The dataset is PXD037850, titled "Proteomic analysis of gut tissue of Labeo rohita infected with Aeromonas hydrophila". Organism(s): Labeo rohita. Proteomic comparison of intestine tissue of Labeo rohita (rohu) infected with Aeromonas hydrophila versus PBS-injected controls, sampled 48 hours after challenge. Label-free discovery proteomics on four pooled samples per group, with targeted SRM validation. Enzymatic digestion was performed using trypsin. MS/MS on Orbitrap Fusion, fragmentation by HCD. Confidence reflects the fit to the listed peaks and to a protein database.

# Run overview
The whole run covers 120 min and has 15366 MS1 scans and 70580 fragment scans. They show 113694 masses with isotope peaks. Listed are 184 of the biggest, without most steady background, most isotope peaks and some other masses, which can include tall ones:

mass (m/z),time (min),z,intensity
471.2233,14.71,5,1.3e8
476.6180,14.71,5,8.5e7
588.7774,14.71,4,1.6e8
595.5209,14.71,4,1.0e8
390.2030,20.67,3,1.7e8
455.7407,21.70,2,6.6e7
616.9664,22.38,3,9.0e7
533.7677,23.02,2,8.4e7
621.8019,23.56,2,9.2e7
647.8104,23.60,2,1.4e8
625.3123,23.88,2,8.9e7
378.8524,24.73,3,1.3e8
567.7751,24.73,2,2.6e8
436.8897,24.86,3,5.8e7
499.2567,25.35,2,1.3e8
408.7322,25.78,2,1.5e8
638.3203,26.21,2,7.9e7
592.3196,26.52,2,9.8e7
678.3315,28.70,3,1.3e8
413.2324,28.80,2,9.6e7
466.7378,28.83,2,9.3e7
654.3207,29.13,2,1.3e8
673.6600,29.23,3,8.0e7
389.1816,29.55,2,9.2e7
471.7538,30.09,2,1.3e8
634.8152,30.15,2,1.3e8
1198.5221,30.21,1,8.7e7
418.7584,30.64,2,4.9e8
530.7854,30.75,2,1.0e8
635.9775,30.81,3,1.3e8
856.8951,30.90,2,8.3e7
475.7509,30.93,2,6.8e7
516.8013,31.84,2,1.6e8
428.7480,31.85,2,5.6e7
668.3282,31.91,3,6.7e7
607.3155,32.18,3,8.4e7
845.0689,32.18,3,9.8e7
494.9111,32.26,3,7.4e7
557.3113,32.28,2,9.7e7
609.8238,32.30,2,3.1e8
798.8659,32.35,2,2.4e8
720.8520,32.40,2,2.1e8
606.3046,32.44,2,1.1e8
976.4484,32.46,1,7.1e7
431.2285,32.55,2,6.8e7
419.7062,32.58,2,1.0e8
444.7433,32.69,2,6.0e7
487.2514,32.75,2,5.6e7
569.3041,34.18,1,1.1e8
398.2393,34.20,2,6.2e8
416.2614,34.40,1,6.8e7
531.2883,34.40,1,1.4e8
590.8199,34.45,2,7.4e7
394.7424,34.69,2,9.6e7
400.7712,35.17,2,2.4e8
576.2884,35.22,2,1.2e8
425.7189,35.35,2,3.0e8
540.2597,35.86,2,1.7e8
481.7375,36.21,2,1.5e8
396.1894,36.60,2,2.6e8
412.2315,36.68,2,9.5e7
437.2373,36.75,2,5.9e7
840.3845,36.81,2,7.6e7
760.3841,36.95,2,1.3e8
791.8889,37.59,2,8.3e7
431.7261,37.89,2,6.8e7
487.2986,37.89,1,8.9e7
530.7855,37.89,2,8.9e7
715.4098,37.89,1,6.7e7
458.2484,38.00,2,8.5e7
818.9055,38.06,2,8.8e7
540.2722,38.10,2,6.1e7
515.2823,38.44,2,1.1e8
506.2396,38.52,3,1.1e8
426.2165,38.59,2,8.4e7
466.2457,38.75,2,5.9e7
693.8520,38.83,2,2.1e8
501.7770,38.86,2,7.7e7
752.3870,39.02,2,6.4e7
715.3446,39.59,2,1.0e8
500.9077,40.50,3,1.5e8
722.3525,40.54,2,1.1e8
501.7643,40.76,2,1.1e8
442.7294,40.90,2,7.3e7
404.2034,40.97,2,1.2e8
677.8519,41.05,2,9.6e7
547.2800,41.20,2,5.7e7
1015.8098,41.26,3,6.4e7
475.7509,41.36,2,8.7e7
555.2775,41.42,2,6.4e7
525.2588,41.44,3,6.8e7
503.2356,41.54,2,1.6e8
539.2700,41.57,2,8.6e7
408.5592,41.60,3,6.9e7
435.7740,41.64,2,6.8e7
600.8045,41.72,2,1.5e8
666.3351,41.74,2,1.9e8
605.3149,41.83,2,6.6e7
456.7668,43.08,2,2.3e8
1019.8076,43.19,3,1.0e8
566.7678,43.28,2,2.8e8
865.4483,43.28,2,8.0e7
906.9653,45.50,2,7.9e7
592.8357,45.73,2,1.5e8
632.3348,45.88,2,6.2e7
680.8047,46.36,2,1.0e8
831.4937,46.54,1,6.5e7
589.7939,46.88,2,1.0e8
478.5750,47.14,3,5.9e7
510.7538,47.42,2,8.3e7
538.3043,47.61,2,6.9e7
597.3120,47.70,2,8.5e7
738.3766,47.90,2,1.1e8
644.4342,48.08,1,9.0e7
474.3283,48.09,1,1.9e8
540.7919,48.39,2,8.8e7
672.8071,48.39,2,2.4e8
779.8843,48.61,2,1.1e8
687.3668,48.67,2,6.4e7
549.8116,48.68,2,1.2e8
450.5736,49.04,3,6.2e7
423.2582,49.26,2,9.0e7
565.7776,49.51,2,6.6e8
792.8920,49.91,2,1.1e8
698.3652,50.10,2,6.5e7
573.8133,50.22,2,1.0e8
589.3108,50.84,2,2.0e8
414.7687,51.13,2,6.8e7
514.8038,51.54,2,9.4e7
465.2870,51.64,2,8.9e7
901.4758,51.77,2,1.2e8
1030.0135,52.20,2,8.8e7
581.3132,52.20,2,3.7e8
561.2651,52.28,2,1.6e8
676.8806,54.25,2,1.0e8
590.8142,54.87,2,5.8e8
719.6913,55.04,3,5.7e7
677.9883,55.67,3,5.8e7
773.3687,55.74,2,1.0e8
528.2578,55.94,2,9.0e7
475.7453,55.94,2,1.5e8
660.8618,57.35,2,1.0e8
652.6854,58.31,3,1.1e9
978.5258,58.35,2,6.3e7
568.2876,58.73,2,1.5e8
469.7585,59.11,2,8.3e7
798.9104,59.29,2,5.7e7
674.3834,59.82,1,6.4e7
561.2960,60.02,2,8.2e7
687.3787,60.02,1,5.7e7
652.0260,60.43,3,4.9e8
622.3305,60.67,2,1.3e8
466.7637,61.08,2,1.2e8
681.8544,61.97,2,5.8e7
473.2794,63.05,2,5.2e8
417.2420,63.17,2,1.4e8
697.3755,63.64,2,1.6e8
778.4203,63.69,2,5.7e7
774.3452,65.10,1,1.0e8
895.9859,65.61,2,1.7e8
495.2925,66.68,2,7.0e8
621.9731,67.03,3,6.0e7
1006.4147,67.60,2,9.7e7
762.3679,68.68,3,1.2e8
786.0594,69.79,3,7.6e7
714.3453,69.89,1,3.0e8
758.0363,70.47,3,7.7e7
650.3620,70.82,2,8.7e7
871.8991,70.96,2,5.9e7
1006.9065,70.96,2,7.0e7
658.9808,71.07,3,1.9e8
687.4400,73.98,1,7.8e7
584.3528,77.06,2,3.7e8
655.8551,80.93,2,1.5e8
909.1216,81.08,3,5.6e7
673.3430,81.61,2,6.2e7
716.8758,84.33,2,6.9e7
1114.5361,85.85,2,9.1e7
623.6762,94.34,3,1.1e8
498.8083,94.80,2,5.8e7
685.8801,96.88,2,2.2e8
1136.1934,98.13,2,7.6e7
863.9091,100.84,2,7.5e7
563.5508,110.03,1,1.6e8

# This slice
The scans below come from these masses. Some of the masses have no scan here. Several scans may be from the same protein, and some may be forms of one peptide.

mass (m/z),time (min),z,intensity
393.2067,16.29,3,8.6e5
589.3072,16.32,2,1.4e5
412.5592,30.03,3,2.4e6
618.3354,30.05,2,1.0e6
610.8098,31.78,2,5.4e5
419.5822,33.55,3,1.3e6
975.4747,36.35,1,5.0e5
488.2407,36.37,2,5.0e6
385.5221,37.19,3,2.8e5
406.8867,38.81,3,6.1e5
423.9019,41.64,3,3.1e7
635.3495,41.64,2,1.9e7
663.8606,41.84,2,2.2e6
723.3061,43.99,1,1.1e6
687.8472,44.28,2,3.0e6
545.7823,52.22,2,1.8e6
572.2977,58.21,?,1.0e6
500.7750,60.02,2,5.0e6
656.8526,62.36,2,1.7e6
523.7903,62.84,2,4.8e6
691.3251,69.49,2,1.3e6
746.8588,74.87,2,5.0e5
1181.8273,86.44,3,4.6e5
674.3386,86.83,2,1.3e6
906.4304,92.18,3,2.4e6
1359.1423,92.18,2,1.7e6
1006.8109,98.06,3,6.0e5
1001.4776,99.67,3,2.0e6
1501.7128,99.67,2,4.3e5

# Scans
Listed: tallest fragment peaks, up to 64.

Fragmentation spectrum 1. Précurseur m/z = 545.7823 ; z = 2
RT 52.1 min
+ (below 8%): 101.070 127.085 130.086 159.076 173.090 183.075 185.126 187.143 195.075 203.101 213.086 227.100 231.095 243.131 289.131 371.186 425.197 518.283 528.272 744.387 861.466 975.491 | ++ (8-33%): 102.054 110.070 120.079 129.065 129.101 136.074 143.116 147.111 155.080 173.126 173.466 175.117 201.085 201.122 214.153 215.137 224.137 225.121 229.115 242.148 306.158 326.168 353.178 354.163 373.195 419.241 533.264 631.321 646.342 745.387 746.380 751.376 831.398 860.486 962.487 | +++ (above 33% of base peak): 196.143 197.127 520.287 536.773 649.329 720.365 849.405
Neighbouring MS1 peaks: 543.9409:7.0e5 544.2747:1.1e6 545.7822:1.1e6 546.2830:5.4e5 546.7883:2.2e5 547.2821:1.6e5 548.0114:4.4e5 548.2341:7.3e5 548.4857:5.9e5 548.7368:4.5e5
Shortlist:
* QLEAETLMR 99%
From: Lamin-B2 (ROHU_007021, A0A498MLY2)
Annotated peaks:
a1	101.07
imm. E	102.05
EA-CO internal	173.09
y1	175.12
EA-H2O internal	183.08
TL-CO internal	187.14
TL-H2O internal	197.13
EA internal	201.09
ET-CO internal	203.10
ET-H2O internal	213.09
a2	214.15
TL internal	215.14
b2-H2O	224.14
b2-NH3	225.12
ET internal	231.10
b2	242.15
LE internal	243.13
y2-NH3	289.13
y2	306.16
b3-H2O	353.18
b3-NH3	354.16
b3	371.19
y3	419.24
b4-NH3	425.20
y4	520.29
p-H2O++	536.77
y5-H2O	631.32
y5	649.33
y6	720.37
y7-H2O	831.40
y7	849.41
y8	962.49

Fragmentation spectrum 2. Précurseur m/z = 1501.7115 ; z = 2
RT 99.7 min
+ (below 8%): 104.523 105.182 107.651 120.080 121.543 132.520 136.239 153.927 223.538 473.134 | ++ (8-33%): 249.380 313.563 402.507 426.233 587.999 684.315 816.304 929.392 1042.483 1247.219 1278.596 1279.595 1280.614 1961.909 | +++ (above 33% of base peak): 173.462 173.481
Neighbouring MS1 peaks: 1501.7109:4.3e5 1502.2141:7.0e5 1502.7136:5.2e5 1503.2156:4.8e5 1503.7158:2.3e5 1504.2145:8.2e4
Shortlist:
* DEGFYGFLLPESQIQPTC(cam)EETMLAVK 60%
From: Type-1 angiotensin II receptor (ROHU_029782, A0A498LWH2), if the peptide is right
Annotated peaks:
imm. F	120.08
b7	816.30
b8	929.39
b9	1042.48
y11	1278.60
y11 isotope	1279.60

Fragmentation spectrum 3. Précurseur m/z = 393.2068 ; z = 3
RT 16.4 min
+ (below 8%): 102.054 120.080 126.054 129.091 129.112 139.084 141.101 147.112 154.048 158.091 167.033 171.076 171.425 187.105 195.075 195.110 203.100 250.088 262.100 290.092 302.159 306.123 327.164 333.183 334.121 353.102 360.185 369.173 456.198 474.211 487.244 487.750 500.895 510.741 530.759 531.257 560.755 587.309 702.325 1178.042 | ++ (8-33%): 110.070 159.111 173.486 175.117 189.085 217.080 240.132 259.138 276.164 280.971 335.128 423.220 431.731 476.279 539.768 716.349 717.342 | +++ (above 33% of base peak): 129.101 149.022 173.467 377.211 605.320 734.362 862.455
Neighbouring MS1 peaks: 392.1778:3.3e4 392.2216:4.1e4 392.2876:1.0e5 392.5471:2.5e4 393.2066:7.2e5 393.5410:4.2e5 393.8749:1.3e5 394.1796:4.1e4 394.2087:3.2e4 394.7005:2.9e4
Shortlist:
* VSEKEEVTTR 99%
From: Lamin-B2 (ROHU_007021, A0A498MLY2)
Annotated peaks:
imm. E	102.05
imm. R	129.11
y1-NH3	158.09
a2	159.11
y1	175.12
b2	187.11
SE-CO internal	189.09
TT internal	203.10
SE internal	217.08
y2-NH3	259.14
y2	276.16
y3-NH3	360.19
y3	377.21
y7-NH3++	423.22
y7++	431.73
y4	476.28
y8-H2O++	487.24
y8-H2O++ isotope	487.75
y9-H2O++	530.76
y9-NH3++	531.26
y9++	539.77
y5-H2O	587.31
y5	605.32
b6	702.33
y6-H2O	716.35
y6-NH3	717.34
y6	734.36
y7	862.46

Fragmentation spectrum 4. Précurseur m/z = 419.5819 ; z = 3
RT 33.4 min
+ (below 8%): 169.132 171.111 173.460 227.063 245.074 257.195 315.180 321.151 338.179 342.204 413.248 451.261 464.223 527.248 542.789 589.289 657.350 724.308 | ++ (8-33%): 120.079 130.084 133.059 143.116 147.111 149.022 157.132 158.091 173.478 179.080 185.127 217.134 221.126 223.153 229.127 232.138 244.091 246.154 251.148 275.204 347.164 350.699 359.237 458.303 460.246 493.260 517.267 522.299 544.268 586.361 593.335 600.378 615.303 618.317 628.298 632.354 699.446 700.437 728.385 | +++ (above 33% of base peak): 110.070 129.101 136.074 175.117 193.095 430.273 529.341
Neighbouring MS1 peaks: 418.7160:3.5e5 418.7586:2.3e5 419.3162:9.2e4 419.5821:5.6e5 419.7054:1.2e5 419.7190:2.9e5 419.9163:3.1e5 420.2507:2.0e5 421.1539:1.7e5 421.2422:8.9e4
Shortlist:
* KKDGDLAVALAR 99%
From: Lamin-B2 (ROHU_007021, A0A498MLY2)
Annotated peaks:
b2++	129.10
y1-NH3	158.09
y1	175.12
y2-NH3	229.13
y2	246.15
b2	257.20
y3	359.24
y4-NH3	413.25
y4	430.27
y5	529.34
b5	544.27
y6	600.38
b6	657.35
b7	728.39
Another precursor seems to contribute: GYTGLDGR/2 at m/z 419.71, with y2 232.14, y3 347.16, y4 460.25, y5 517.27, y6 618.32

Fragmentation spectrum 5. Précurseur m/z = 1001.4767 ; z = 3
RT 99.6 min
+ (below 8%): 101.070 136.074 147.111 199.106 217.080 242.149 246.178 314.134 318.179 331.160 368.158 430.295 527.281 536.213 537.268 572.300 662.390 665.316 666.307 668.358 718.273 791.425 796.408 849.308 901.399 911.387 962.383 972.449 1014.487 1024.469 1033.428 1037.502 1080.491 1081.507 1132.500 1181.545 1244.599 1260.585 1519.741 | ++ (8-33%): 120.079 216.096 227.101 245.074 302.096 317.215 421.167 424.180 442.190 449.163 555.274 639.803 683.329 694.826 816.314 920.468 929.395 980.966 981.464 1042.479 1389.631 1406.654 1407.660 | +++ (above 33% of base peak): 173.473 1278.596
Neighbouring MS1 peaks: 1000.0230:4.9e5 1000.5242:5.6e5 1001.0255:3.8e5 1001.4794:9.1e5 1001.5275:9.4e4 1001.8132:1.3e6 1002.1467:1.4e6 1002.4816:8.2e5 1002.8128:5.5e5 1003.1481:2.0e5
Shortlist:
* DEGFYGFLLPESQIQPTC(cam)EETMLAVK 99%
From: Type-1 angiotensin II receptor (ROHU_029782, A0A498LWH2)
Annotated peaks:
imm. Q	101.07
imm. F	120.08
imm. Y	136.07
y1	147.11
PT internal	199.11
SQ internal	216.10
a2	217.08
PE internal	227.10
QI internal	242.15
b2	245.07
y2	246.18
b3	302.10
PES internal	314.13
y3	317.22
GFL internal	318.18
GFY internal	368.16
a4	421.17
y4	430.30
PESQ internal	442.19
b4	449.16
PESQI internal	555.27
y11++	639.80
y6	662.39
PESQIQ internal	683.33
y12-H2O++	694.83
y7	791.43
b7	816.31
a8	901.40
b8-H2O	911.39
y8	920.47
b8	929.40
y17-NH3++	972.45
y17++	980.97
y17++ isotope	981.46
a9	1014.49
b9-H2O	1024.47
y18++	1037.50
b9	1042.48
y9	1080.49
y10	1181.55
y11-H2O	1260.59
y11	1278.60
y12-NH3	1389.63
y12	1406.65
y12 isotope	1407.66
y13	1519.74

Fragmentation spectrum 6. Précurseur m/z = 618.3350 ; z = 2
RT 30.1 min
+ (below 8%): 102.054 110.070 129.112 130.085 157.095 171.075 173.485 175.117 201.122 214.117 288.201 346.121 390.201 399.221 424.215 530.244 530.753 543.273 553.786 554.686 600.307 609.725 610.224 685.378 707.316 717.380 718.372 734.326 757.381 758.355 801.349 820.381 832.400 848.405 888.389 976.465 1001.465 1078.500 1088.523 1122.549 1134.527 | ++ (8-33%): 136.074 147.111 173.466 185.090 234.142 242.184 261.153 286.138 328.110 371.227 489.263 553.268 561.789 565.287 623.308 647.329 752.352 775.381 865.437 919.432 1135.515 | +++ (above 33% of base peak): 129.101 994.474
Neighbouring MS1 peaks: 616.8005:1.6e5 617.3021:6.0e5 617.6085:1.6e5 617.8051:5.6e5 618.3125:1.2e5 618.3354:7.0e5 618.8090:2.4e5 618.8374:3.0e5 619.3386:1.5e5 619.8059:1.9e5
Shortlist:
* IKELEAQYNK 99%
From: Lamin-B2 (ROHU_007021, A0A498MLY2)
Annotated peaks:
imm. E	102.05
y1-H2O	129.10
y1-NH3	130.09
imm. Y	136.07
y1	147.11
b2	242.18
y2	261.15
b3	371.23
y3	424.22
y9++	561.79
y5	623.31
y6	752.35
y7-NH3	848.41
y7	865.44
y8-H2O	976.47
y8	994.47
Another precursor seems to contribute: VGGTSDVEVNEK/2 at m/z 617.30, with b2 157.10, b3 214.12, y4 489.26, y7 832.40, y8 919.43

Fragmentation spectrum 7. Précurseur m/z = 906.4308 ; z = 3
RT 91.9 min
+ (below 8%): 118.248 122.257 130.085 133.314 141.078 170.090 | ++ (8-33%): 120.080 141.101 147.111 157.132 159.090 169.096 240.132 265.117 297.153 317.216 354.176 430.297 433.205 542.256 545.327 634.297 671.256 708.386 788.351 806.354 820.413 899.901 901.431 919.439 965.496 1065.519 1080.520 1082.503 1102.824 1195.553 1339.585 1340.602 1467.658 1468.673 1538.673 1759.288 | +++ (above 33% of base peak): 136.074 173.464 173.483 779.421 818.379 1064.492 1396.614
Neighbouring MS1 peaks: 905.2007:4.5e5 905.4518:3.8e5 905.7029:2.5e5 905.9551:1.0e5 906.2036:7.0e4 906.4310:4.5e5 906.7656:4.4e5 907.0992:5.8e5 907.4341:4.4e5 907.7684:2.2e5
Shortlist:
* YTSGPGAATIYPAAGGSDDWAYDLGIK 99%
From: Type-1 angiotensin II receptor (ROHU_029782, A0A498LWH2)
Annotated peaks:
y1-NH3	130.09
imm. Y	136.07
PA-CO internal	141.10
y1	147.11
imm. W	159.09
PA internal	169.10
PAA internal	240.13
b2	265.12
PGAA internal	297.15
y3	317.22
y4	430.30
y5	545.33
y6	708.39
y7	779.42
b9-H2O	788.35
b9	806.35
y16++	818.38
y17++	899.90
b10-H2O	901.43
b10	919.44
y8	965.50
b11-H2O	1064.49
y9	1080.52
b11	1082.50
y10	1195.55
y12	1339.59
y13	1396.61
y14	1467.66
y14 isotope	1468.67
y15	1538.67

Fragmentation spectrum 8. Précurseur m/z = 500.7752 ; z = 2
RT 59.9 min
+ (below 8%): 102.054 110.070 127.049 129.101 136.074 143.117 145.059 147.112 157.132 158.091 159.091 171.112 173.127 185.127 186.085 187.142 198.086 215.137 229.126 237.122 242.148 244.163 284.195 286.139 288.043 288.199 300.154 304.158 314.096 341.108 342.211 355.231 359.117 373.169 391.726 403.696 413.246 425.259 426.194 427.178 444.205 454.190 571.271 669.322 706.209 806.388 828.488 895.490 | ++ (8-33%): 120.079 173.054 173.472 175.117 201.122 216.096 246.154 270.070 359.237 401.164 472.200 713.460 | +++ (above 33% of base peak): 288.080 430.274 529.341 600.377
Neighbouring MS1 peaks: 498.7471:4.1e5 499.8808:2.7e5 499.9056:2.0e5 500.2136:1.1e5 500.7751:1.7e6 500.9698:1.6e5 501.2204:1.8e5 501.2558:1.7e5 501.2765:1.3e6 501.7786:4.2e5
Compared with scan 4, the neutral mass is about 256.19 Da lighter. Shared peaks include scan 4's y1, y2, y3, y4, y5 and y6. Moved by the same mass: that scan's b5 to 288.08 (b3 here), b6 to 401.16 (b4 here), b7 to 472.20 (b5 here).
Shortlist:
* DGDLAVALAR 99%
From: Lamin-B2 (ROHU_007021, A0A498MLY2)
Annotated peaks:
AV-CO internal	143.12
a2	145.06
LA-CO internal	157.13
y1-NH3	158.09
AV internal	171.11
b2	173.05
y1	175.12
LA internal	185.13
y2-NH3	229.13
AVA internal	242.15
y2	246.15
b3-H2O	270.07
LAV internal	284.20
GDL internal	286.14
b3	288.08
DLA internal	300.15
y3-NH3	342.21
LAVA internal	355.23
y3	359.24
a4	373.17
b4	401.16
y4-NH3	413.25
y4	430.27
a5	444.21
b5-H2O	454.19
b5	472.20
y5	529.34
b6	571.27
y6	600.38
y7	713.46
y8	828.49

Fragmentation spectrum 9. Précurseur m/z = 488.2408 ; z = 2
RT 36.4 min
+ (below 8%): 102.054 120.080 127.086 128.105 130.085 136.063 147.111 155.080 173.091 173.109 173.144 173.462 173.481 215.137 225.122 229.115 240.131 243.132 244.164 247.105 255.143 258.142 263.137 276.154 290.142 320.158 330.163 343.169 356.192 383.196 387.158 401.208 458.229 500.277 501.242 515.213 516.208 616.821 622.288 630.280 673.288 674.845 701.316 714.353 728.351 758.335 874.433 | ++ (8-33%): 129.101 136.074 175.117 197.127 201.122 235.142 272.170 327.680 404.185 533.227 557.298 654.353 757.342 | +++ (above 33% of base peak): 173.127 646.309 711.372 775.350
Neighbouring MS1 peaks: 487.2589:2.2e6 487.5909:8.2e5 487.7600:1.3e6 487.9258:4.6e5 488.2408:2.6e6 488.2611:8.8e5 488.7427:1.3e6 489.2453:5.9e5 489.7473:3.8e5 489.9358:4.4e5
Shortlist:
* SLELENDR 99%
From: Lamin-B2 (ROHU_007021, A0A498MLY2)
Annotated peaks:
imm. E	102.05
a2	173.13
y1	175.12
b2	201.12
LE-CO internal	215.14
LE-H2O internal	225.12
LE internal	243.13
y2	290.14
b3	330.16
y3-NH3	387.16
y3	404.19
y4-H2O	515.21
y4	533.23
y5	646.31
y6-H2O	757.34
y6	775.35
Another precursor seems to contribute: VYGPGVEPR/2 at m/z 487.26, with b2 263.14, y2 272.17, b3 320.16, y3 401.21, y4 500.28, y5 557.30, y6 654.35, y7 711.37, y8 874.43

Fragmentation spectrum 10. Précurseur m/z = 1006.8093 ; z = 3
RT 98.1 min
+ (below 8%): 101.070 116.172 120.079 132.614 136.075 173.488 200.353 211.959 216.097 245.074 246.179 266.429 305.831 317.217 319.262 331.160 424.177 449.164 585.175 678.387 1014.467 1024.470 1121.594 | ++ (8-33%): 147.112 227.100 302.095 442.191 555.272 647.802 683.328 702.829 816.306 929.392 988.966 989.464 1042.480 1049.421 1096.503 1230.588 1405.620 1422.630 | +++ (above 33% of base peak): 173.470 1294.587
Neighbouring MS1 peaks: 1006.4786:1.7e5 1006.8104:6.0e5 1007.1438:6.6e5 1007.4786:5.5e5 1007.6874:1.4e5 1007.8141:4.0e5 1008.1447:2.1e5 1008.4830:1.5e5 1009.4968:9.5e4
Relative to scan 5, the neutral mass is about 16.00 Da heavier. Shared peaks include that scan's b3, b4, b7, b8, b9, y1, y2 and y3. Moved by the same mass, divided by the ion's charge: that scan's y6 to 678.39, y9 to 1096.50, y11 to 1294.59, y11++ to 647.80, y12 to 1422.63.
Shortlist:
* DEGFYGFLLPESQIQPTC(cam)EETM(ox)LAVK 90%
From: Type-1 angiotensin II receptor (ROHU_029782, A0A498LWH2)
Annotated peaks:
imm. Q	101.07
imm. F	120.08
imm. Y	136.08
y1	147.11
SQ internal	216.10
PE internal	227.10
b2	245.07
y2	246.18
b3	302.10
y3	317.22
PESQ internal	442.19
b4	449.16
PESQI internal	555.27
y11++	647.80
y6	678.39
PESQIQ internal	683.33
y12-H2O++	702.83
b7	816.31
b8	929.39
y17++	988.97
y17++ isotope	989.46
b9-H2O	1024.47
b9	1042.48
y9	1096.50
y11-CH4SO	1230.59
y11	1294.59
y12-NH3	1405.62
y12	1422.63

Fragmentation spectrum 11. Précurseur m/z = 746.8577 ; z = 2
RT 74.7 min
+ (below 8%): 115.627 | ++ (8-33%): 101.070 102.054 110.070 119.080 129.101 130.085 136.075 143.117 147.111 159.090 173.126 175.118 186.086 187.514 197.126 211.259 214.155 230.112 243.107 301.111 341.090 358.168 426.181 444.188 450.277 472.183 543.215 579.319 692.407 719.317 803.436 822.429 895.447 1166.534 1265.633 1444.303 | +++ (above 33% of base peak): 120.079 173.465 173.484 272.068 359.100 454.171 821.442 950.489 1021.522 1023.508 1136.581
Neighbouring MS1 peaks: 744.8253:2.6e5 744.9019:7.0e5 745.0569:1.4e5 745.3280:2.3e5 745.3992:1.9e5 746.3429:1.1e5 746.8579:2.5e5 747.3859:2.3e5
Shortlist:
* C(cam)Q(-nh3)SLAEELEFRK 75%
From: Lamin-B2 (ROHU_007021, A0A498MLY2), if the peptide is right
Annotated peaks:
imm. E	102.05
imm. F	120.08
y1-H2O	129.10
y1-NH3	130.09
y1	147.11
b2	272.07
b3-H2O	341.09
b3	359.10
a4	444.19
y3	450.28
b4-H2O	454.17
b4	472.18
b5	543.22
y4	579.32
y5	692.41
y6-H2O	803.44
y6	821.44
y7	950.49
y8	1021.52

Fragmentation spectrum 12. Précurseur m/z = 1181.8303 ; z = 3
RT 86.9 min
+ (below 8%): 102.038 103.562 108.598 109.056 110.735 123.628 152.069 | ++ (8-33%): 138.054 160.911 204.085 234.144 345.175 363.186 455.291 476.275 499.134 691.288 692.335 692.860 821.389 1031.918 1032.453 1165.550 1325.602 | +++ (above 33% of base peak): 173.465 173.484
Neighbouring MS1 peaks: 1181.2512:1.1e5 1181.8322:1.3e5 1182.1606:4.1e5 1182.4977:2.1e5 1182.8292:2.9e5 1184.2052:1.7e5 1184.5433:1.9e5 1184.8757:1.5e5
Shortlist:
* NFDAGWC(cam)TIGASSNPC(cam)SETYC(cam)GSSIESEIESK 90%
From: Type-1 angiotensin II receptor (ROHU_029782, A0A498LWH2)
Annotated peaks:
y2	234.14
y3-H2O	345.18
y3	363.19
y4	476.28
b6	691.29
y6	692.34
y7	821.39
y18++	1031.92
y11	1165.55
y12	1325.60

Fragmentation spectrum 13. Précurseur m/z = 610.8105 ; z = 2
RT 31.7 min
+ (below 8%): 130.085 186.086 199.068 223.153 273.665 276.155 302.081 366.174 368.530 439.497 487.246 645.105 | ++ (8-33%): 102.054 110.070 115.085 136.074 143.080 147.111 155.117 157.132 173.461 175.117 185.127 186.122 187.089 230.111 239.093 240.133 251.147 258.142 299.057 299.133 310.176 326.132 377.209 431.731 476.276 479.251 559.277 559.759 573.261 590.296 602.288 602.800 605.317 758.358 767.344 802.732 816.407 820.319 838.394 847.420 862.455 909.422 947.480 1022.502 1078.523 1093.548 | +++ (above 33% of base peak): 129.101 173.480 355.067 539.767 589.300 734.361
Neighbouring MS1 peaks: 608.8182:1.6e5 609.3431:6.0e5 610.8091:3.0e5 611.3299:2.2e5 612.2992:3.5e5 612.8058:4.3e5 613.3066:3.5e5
Compared with scan 3, this peptide measures about 43.01 Da heavier. The peaks in common include scan 3's y1, y3, y4, y5, y6, y7, y7++ and y9++. Shifted by that mass: scan 3's b2 to 230.11.
Shortlist:
* (carb)-VSEKEEVTTR 85%
From: Lamin-B2 (ROHU_007021, A0A498MLY2)
Annotated peaks:
imm. E	102.05
a1	115.09
b1	143.08
y1	175.12
b2	230.11
y3	377.21
y7++	431.73
y4	476.28
b4	487.25
y9++	539.77
p-NH3++	602.29
y5	605.32
y6	734.36
y7	862.46
y9	1078.52

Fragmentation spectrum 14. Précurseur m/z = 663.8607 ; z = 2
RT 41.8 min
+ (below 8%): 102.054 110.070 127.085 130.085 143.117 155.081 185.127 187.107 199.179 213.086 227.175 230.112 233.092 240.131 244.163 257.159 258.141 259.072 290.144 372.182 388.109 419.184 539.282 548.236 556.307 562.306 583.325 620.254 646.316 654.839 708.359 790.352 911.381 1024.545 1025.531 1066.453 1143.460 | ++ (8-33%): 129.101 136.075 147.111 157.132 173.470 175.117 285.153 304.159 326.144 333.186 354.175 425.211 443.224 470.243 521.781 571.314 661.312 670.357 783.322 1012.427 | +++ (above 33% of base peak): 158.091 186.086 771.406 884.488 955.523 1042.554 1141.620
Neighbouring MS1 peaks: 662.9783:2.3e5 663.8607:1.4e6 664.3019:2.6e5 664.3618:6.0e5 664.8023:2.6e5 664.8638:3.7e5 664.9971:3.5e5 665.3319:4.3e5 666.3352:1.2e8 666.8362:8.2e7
Shortlist:
* (cam)-GAVSALTSLHGTR 65%
From: Type-1 angiotensin II receptor (ROHU_029782, A0A498LWH2), if the peptide is right
Annotated peaks:
imm. H	110.07
AL-CO internal	157.13
a2	158.09
y1	175.12
AL internal	185.13
b2	186.09
VS internal	187.11
AVS-H2O internal	240.13
a3	257.16
AVS internal	258.14
b3	285.15
y3	333.19
b4-H2O	354.18
b4	372.18
b5-H2O	425.21
b5	443.22
y4	470.24
y10++	521.78
b6	556.31
y11-H2O++	562.31
y11++	571.31
y5	583.33
y6	670.36
y7	771.41
y8	884.49
y9	955.52
y10-H2O	1024.55
y10-NH3	1025.53
y10	1042.55
y11	1141.62

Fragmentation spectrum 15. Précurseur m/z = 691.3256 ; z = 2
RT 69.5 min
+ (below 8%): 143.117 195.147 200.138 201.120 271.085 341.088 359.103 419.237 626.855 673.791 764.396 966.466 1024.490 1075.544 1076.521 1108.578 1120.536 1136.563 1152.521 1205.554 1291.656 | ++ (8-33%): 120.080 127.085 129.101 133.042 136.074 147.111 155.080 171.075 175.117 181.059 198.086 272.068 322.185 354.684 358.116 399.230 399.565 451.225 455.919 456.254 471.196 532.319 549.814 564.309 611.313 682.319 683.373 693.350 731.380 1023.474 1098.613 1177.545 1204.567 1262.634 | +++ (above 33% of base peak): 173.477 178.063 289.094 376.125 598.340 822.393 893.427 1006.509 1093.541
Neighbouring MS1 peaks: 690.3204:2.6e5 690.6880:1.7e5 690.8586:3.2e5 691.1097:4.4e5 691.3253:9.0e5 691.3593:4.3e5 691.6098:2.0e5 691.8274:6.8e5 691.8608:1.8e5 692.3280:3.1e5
Shortlist:
* C(cam)QSLAEELEFR 99%
From: Lamin-B2 (ROHU_007021, A0A498MLY2)
Annotated peaks:
imm. F	120.08
a1	133.04
y1	175.12
SL internal	201.12
b2-H2O	271.09
b2-NH3	272.07
b2	289.09
y2	322.19
b3-H2O	358.12
b3-NH3	359.10
b3	376.13
y3	451.23
b4-H2O	471.20
y4	564.31
p-H2O++	682.32
y5	693.35
y6	822.39
y7	893.43
y8	1006.51
y9-NH3	1076.52
y9	1093.54
y10-NH3	1204.57

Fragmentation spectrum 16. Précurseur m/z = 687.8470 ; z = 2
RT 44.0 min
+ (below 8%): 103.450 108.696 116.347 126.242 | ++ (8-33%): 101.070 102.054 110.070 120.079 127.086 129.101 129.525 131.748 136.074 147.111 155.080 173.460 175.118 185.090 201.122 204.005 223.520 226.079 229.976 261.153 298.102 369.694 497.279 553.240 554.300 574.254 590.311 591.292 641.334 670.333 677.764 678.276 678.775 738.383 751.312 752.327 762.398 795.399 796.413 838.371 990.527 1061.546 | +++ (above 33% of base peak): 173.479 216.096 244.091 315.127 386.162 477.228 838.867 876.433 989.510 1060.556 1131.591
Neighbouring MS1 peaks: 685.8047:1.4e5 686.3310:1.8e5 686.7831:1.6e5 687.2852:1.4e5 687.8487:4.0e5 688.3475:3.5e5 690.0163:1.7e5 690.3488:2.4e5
Shortlist:
* NEAALNTALSENK 99%
From: Lamin-B2 (ROHU_007021, A0A498MLY2)
Annotated peaks:
imm. E	102.05
y1-H2O	129.10
y1	147.11
LS internal	201.12
a2	216.10
b2-H2O	226.08
b2	244.09
y2	261.15
b3-NH3	298.10
b3	315.13
b4	386.16
y4	477.23
y5	590.31
y7	762.40
y8	876.43
y9	989.51
y10	1060.56
y11	1131.59

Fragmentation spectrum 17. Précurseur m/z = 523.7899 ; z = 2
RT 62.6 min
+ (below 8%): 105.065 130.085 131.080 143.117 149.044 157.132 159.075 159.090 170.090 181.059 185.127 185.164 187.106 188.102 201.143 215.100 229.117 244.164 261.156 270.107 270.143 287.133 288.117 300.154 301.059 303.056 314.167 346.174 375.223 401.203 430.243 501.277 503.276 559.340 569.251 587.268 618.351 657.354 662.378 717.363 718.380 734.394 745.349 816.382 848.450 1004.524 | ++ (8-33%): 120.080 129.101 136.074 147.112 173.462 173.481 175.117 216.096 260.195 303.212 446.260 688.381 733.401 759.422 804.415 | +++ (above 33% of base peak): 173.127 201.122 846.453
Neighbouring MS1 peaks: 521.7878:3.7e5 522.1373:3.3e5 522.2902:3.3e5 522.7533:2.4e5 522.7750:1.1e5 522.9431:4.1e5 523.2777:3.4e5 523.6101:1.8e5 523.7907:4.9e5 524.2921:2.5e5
Shortlist:
* SLSAELADLK 99%
From: Lamin-B2 (ROHU_007021, A0A498MLY2)
Annotated peaks:
y1-H2O	129.10
y1-NH3	130.09
SA-CO internal	131.08
y1	147.11
LA-CO internal	157.13
SA internal	159.08
a2	173.13
LA internal	185.13
b2	201.12
DL internal	229.12
y2	260.20
SAE-H2O internal	270.11
b3-H2O	270.14
SAE internal	288.12
LAD internal	300.15
AEL internal	314.17
y3	375.22
LSAE internal	401.20
y4	446.26
y5	559.34
y6	688.38
y7	759.42
y8	846.45
Another precursor seems to contribute: SQALYSLADSLDKR/3 at m/z 522.94, with y1 175.12, b2 216.10, b3 287.13, y2 303.21, y5 618.35, y7 804.42, y9 1004.52

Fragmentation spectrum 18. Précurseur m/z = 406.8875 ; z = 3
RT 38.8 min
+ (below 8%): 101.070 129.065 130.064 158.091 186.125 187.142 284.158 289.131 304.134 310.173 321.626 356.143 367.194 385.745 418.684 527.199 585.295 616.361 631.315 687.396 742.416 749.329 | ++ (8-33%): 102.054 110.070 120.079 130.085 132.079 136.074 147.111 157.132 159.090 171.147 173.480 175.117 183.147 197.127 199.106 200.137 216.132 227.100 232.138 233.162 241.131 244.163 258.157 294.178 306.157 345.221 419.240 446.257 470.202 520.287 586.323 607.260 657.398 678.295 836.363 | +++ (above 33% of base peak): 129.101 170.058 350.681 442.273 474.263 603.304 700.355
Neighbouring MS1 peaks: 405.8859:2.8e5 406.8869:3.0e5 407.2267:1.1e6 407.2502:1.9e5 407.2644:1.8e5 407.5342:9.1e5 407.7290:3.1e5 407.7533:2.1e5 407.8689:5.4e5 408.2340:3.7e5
Relative to scan 1, the neutral mass is about 128.09 Da heavier. The peaks in common include that scan's y1, y2, y3 and y4.
Shortlist:
* KQLEAETLMR 60%
From: Lamin-B2 (ROHU_007021, A0A498MLY2), if the peptide is right
Annotated peaks:
imm. Q	101.07
imm. E	102.05
b2-H2O++	120.08
y1-NH3	158.09
y1	175.12
y2-NH3	289.13
y2	306.16
y3	419.24
y4	520.29
y5-H2O	631.32

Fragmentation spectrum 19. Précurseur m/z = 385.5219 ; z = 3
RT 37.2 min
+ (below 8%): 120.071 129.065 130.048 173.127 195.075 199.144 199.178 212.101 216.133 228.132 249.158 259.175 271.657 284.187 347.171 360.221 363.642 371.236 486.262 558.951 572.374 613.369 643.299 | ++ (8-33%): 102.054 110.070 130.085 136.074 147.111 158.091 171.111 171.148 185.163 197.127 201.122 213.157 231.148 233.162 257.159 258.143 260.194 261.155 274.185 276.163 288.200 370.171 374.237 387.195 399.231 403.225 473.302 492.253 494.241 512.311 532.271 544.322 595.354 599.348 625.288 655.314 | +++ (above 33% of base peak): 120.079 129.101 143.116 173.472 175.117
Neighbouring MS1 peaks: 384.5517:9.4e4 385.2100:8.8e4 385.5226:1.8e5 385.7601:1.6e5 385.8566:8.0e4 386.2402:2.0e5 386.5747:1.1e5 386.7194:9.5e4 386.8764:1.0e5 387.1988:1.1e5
Shortlist:
* KSMFEEEVR 99%
From: Lamin-B2 (ROHU_007021, A0A498MLY2)
Annotated peaks:
imm. E	102.05
imm. F	120.08
y1-NH3	158.09
y1	175.12
b2	216.13
y2-NH3	257.16
y2	274.19
b3	347.17
y3	403.23
b4	494.24
y4	532.27
y5-H2O	643.30

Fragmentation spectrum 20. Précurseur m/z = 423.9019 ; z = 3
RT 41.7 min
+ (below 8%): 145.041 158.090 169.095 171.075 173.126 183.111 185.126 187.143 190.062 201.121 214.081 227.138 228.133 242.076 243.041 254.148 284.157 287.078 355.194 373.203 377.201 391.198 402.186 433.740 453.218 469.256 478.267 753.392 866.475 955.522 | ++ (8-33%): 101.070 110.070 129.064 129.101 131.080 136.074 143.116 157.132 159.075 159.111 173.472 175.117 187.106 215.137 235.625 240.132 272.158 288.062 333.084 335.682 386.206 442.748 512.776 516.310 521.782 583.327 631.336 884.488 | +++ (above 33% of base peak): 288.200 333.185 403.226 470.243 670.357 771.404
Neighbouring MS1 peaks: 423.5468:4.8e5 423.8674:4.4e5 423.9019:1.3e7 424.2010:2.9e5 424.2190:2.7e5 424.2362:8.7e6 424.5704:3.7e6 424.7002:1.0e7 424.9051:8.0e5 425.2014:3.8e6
Shortlist:
* GAVSALTSLHGTR 99%
From: Type-1 angiotensin II receptor (ROHU_029782, A0A498LWH2)
Annotated peaks:
a2	101.07
imm. H	110.07
b2	129.06
SA-CO internal	131.08
AL-CO internal	157.13
y1-NH3	158.09
SA internal	159.08
VS-CO internal	159.11
VS-H2O internal	169.10
SL-CO internal	173.13
y1	175.12
SL-H2O internal	183.11
AL internal	185.13
VS internal	187.11
LT-CO internal	187.14
SL internal	201.12
LT internal	215.14
b3	228.13
y4++	235.63
SAL-H2O internal	254.15
SAL internal	272.16
y3	333.19
y6++	335.68
SALT internal	373.20
y7-H2O++	377.20
y8-H2O++	433.74
y8++	442.75
y4-NH3	453.22
b10++	469.26
y4	470.24
y9++	478.27
y10-H2O++	512.78
y10++	521.78
y5	583.33
y6	670.36
y7-H2O	753.39
y7	771.40
y8-H2O	866.48
y8	884.49
y9	955.52

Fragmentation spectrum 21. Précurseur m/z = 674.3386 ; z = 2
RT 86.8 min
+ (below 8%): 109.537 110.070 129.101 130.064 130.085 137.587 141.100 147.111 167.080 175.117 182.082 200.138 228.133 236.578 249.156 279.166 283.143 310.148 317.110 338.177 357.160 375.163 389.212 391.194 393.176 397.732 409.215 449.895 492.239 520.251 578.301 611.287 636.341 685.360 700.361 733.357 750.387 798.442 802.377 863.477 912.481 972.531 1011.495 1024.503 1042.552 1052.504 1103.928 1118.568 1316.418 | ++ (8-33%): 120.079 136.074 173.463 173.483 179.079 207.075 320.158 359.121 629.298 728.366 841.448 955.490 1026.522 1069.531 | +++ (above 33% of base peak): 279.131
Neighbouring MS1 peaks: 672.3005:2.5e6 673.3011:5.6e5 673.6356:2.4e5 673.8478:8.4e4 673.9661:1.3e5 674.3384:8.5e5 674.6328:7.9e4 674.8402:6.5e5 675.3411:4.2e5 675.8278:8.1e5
Shortlist:
* (carb)-YIATHVLNNPY 90%
From: Type-1 angiotensin II receptor (ROHU_029782, A0A498LWH2)
Annotated peaks:
imm. H	110.07
imm. Y	136.07
a1	179.08
y1	182.08
LN-CO internal	200.14
b1	207.08
LN internal	228.13
y2	279.13
ATH internal	310.15
b2	320.16
THV internal	338.18
y3-H2O	375.16
b3	391.19
y3	393.18
ATHV internal	409.22
b4	492.24
b5-H2O	611.29
b5	629.30
b6	728.37
b7	841.45
b8	955.49
b9-NH3	1052.50
b9	1069.53

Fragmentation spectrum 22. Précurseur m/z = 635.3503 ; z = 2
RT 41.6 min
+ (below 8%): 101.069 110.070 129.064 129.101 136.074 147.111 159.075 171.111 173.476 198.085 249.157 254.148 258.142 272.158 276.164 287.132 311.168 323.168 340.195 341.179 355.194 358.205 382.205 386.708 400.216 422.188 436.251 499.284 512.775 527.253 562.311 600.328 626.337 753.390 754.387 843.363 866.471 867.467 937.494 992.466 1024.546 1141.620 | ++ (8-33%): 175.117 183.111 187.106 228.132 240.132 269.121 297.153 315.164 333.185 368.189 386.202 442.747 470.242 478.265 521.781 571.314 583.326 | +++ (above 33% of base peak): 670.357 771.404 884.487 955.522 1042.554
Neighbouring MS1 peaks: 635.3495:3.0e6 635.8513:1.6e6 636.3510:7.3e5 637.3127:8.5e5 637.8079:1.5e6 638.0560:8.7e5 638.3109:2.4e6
The same neutral mass as scan 20, at another charge and at about the same time. Shared peaks include scan 20's y5, y6, y7, y8, y8++, y9, y9++ and y10++.
Shortlist:
* GAVSALTSLHGTR 99%
From: Type-1 angiotensin II receptor (ROHU_029782, A0A498LWH2)
Annotated peaks:
a2	101.07
imm. H	110.07
b2	129.06
SA internal	159.08
AV internal	171.11
y1	175.12
VS internal	187.11
b3	228.13
AVS-H2O internal	240.13
SAL-H2O internal	254.15
AVS internal	258.14
SAL internal	272.16
y2	276.16
b4-H2O	297.15
b4	315.16
y3	333.19
a5	358.21
b5-H2O	368.19
b5	386.20
y8++	442.75
y4	470.24
y9++	478.27
b6	499.28
y10-H2O++	512.78
y10++	521.78
y11-H2O++	562.31
y11++	571.31
y5	583.33
b7	600.33
p-H2O++	626.34
y6	670.36
y7-H2O	753.39
y7	771.40
y8-H2O	866.47
y8-NH3	867.47
y8	884.49
b10	937.49
y9	955.52
y10-H2O	1024.55
y10	1042.55
y11	1141.62

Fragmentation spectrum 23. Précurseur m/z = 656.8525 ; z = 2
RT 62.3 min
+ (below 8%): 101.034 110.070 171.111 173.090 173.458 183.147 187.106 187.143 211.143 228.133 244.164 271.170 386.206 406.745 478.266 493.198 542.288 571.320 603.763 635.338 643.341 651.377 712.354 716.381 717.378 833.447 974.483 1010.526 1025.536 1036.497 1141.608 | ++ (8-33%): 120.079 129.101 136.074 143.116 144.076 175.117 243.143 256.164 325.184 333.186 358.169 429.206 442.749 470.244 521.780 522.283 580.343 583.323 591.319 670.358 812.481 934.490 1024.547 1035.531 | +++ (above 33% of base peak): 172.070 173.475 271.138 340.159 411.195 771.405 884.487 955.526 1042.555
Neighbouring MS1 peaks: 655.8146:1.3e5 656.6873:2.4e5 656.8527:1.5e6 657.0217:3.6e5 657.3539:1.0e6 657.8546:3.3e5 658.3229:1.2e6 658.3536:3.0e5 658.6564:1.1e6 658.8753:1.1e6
Compared with scan 22, this peptide measures about 43.00 Da heavier. The peaks in common include that scan's y7, y8, y8++, y9, y9++, y10, y10++ and y11++. Moved by the same mass: scan 22's b2 to 172.07, b3 to 271.14, b4 to 358.17, b5 to 429.21, b6 to 542.29.
Shortlist:
* (carb)-GAVSALTSLHGTR 90%
From: Type-1 angiotensin II receptor (ROHU_029782, A0A498LWH2)
Annotated peaks:
b1	101.03
imm. H	110.07
AV-CO internal	143.12
a2	144.08
AV internal	171.11
b2	172.07
y1	175.12
VS internal	187.11
a3	243.14
b3	271.14
y3	333.19
b4-H2O	340.16
b4	358.17
y7++	386.21
b5-H2O	411.20
b5	429.21
y8++	442.75
y4	470.24
y9++	478.27
y10++	521.78
y10++ isotope	522.28
b6	542.29
y11++	571.32
y5	583.32
b7	643.34
y6	670.36
b8-H2O	712.35
y7	771.41
y8	884.49
y9	955.53
y10-H2O	1024.55
y10-NH3	1025.54
y10	1042.56

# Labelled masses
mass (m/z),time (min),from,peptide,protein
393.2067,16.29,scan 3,VSEKEEVTTR,Lamin-B2 (A0A498MLY2)
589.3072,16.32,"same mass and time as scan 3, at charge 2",VSEKEEVTTR,Lamin-B2 (A0A498MLY2)
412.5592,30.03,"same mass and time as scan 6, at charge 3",IKELEAQYNK,Lamin-B2 (A0A498MLY2)
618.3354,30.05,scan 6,IKELEAQYNK,Lamin-B2 (A0A498MLY2)
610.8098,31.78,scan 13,(carb)-VSEKEEVTTR,Lamin-B2 (A0A498MLY2)
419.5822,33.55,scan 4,KKDGDLAVALAR,Lamin-B2 (A0A498MLY2)
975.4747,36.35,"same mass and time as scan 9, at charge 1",SLELENDR,Lamin-B2 (A0A498MLY2)
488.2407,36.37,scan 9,SLELENDR,Lamin-B2 (A0A498MLY2)
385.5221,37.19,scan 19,KSMFEEEVR,Lamin-B2 (A0A498MLY2)
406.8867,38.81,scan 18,KQLEAETLMR (uncertain),"Lamin-B2 (A0A498MLY2), if the peptide is right"
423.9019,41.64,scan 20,GAVSALTSLHGTR,Type-1 angiotensin II receptor (A0A498LWH2)
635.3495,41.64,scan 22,GAVSALTSLHGTR,Type-1 angiotensin II receptor (A0A498LWH2)
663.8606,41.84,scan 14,(cam)-GAVSALTSLHGTR (uncertain),"Type-1 angiotensin II receptor (A0A498LWH2), if the peptide is right"
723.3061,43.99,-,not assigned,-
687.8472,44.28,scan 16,NEAALNTALSENK,Lamin-B2 (A0A498MLY2)
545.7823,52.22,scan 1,QLEAETLMR,Lamin-B2 (A0A498MLY2)
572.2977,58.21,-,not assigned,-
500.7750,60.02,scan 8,DGDLAVALAR,Lamin-B2 (A0A498MLY2)
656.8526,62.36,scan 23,(carb)-GAVSALTSLHGTR,Type-1 angiotensin II receptor (A0A498LWH2)
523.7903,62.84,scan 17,SLSAELADLK,Lamin-B2 (A0A498MLY2)
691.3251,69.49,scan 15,C(cam)QSLAEELEFR,Lamin-B2 (A0A498MLY2)
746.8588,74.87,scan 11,C(cam)Q(-nh3)SLAEELEFRK (uncertain),"Lamin-B2 (A0A498MLY2), if the peptide is right"
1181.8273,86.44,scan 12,NFDAGWC(cam)TIGASSNPC(cam)SETYC(cam)GSSIESEIESK,Type-1 angiotensin II receptor (A0A498LWH2)
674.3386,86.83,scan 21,(carb)-YIATHVLNNPY,Type-1 angiotensin II receptor (A0A498LWH2)
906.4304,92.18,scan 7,YTSGPGAATIYPAAGGSDDWAYDLGIK,Type-1 angiotensin II receptor (A0A498LWH2)
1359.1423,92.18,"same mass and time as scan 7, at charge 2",YTSGPGAATIYPAAGGSDDWAYDLGIK,Type-1 angiotensin II receptor (A0A498LWH2)
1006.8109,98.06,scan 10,DEGFYGFLLPESQIQPTC(cam)EETM(ox)LAVK,Type-1 angiotensin II receptor (A0A498LWH2)
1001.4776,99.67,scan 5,DEGFYGFLLPESQIQPTC(cam)EETMLAVK,Type-1 angiotensin II receptor (A0A498LWH2)
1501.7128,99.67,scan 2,DEGFYGFLLPESQIQPTC(cam)EETMLAVK (uncertain),"Type-1 angiotensin II receptor (A0A498LWH2), if the peptide is right"

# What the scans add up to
- Scans 1, 3, 4, 6, 8, 9, 13, 15, 16, 17 and 19: 10 peptides of Lamin-B2 (ROHU_007021, A0A498MLY2). These scans cover residues 50-57, 62-71, 121-165, 181-189 and 196-215 of its 586 residues. Scans 11 and 18 may belong here too.
- Scans 5, 7, 10, 12, 20, 21, 22 and 23: 5 peptides of Type-1 angiotensin II receptor (ROHU_029782, A0A498LWH2). These scans cover residues 535-566, 615-654 and 663-699 of its 699 residues. Scans 2 and 14 may belong here too.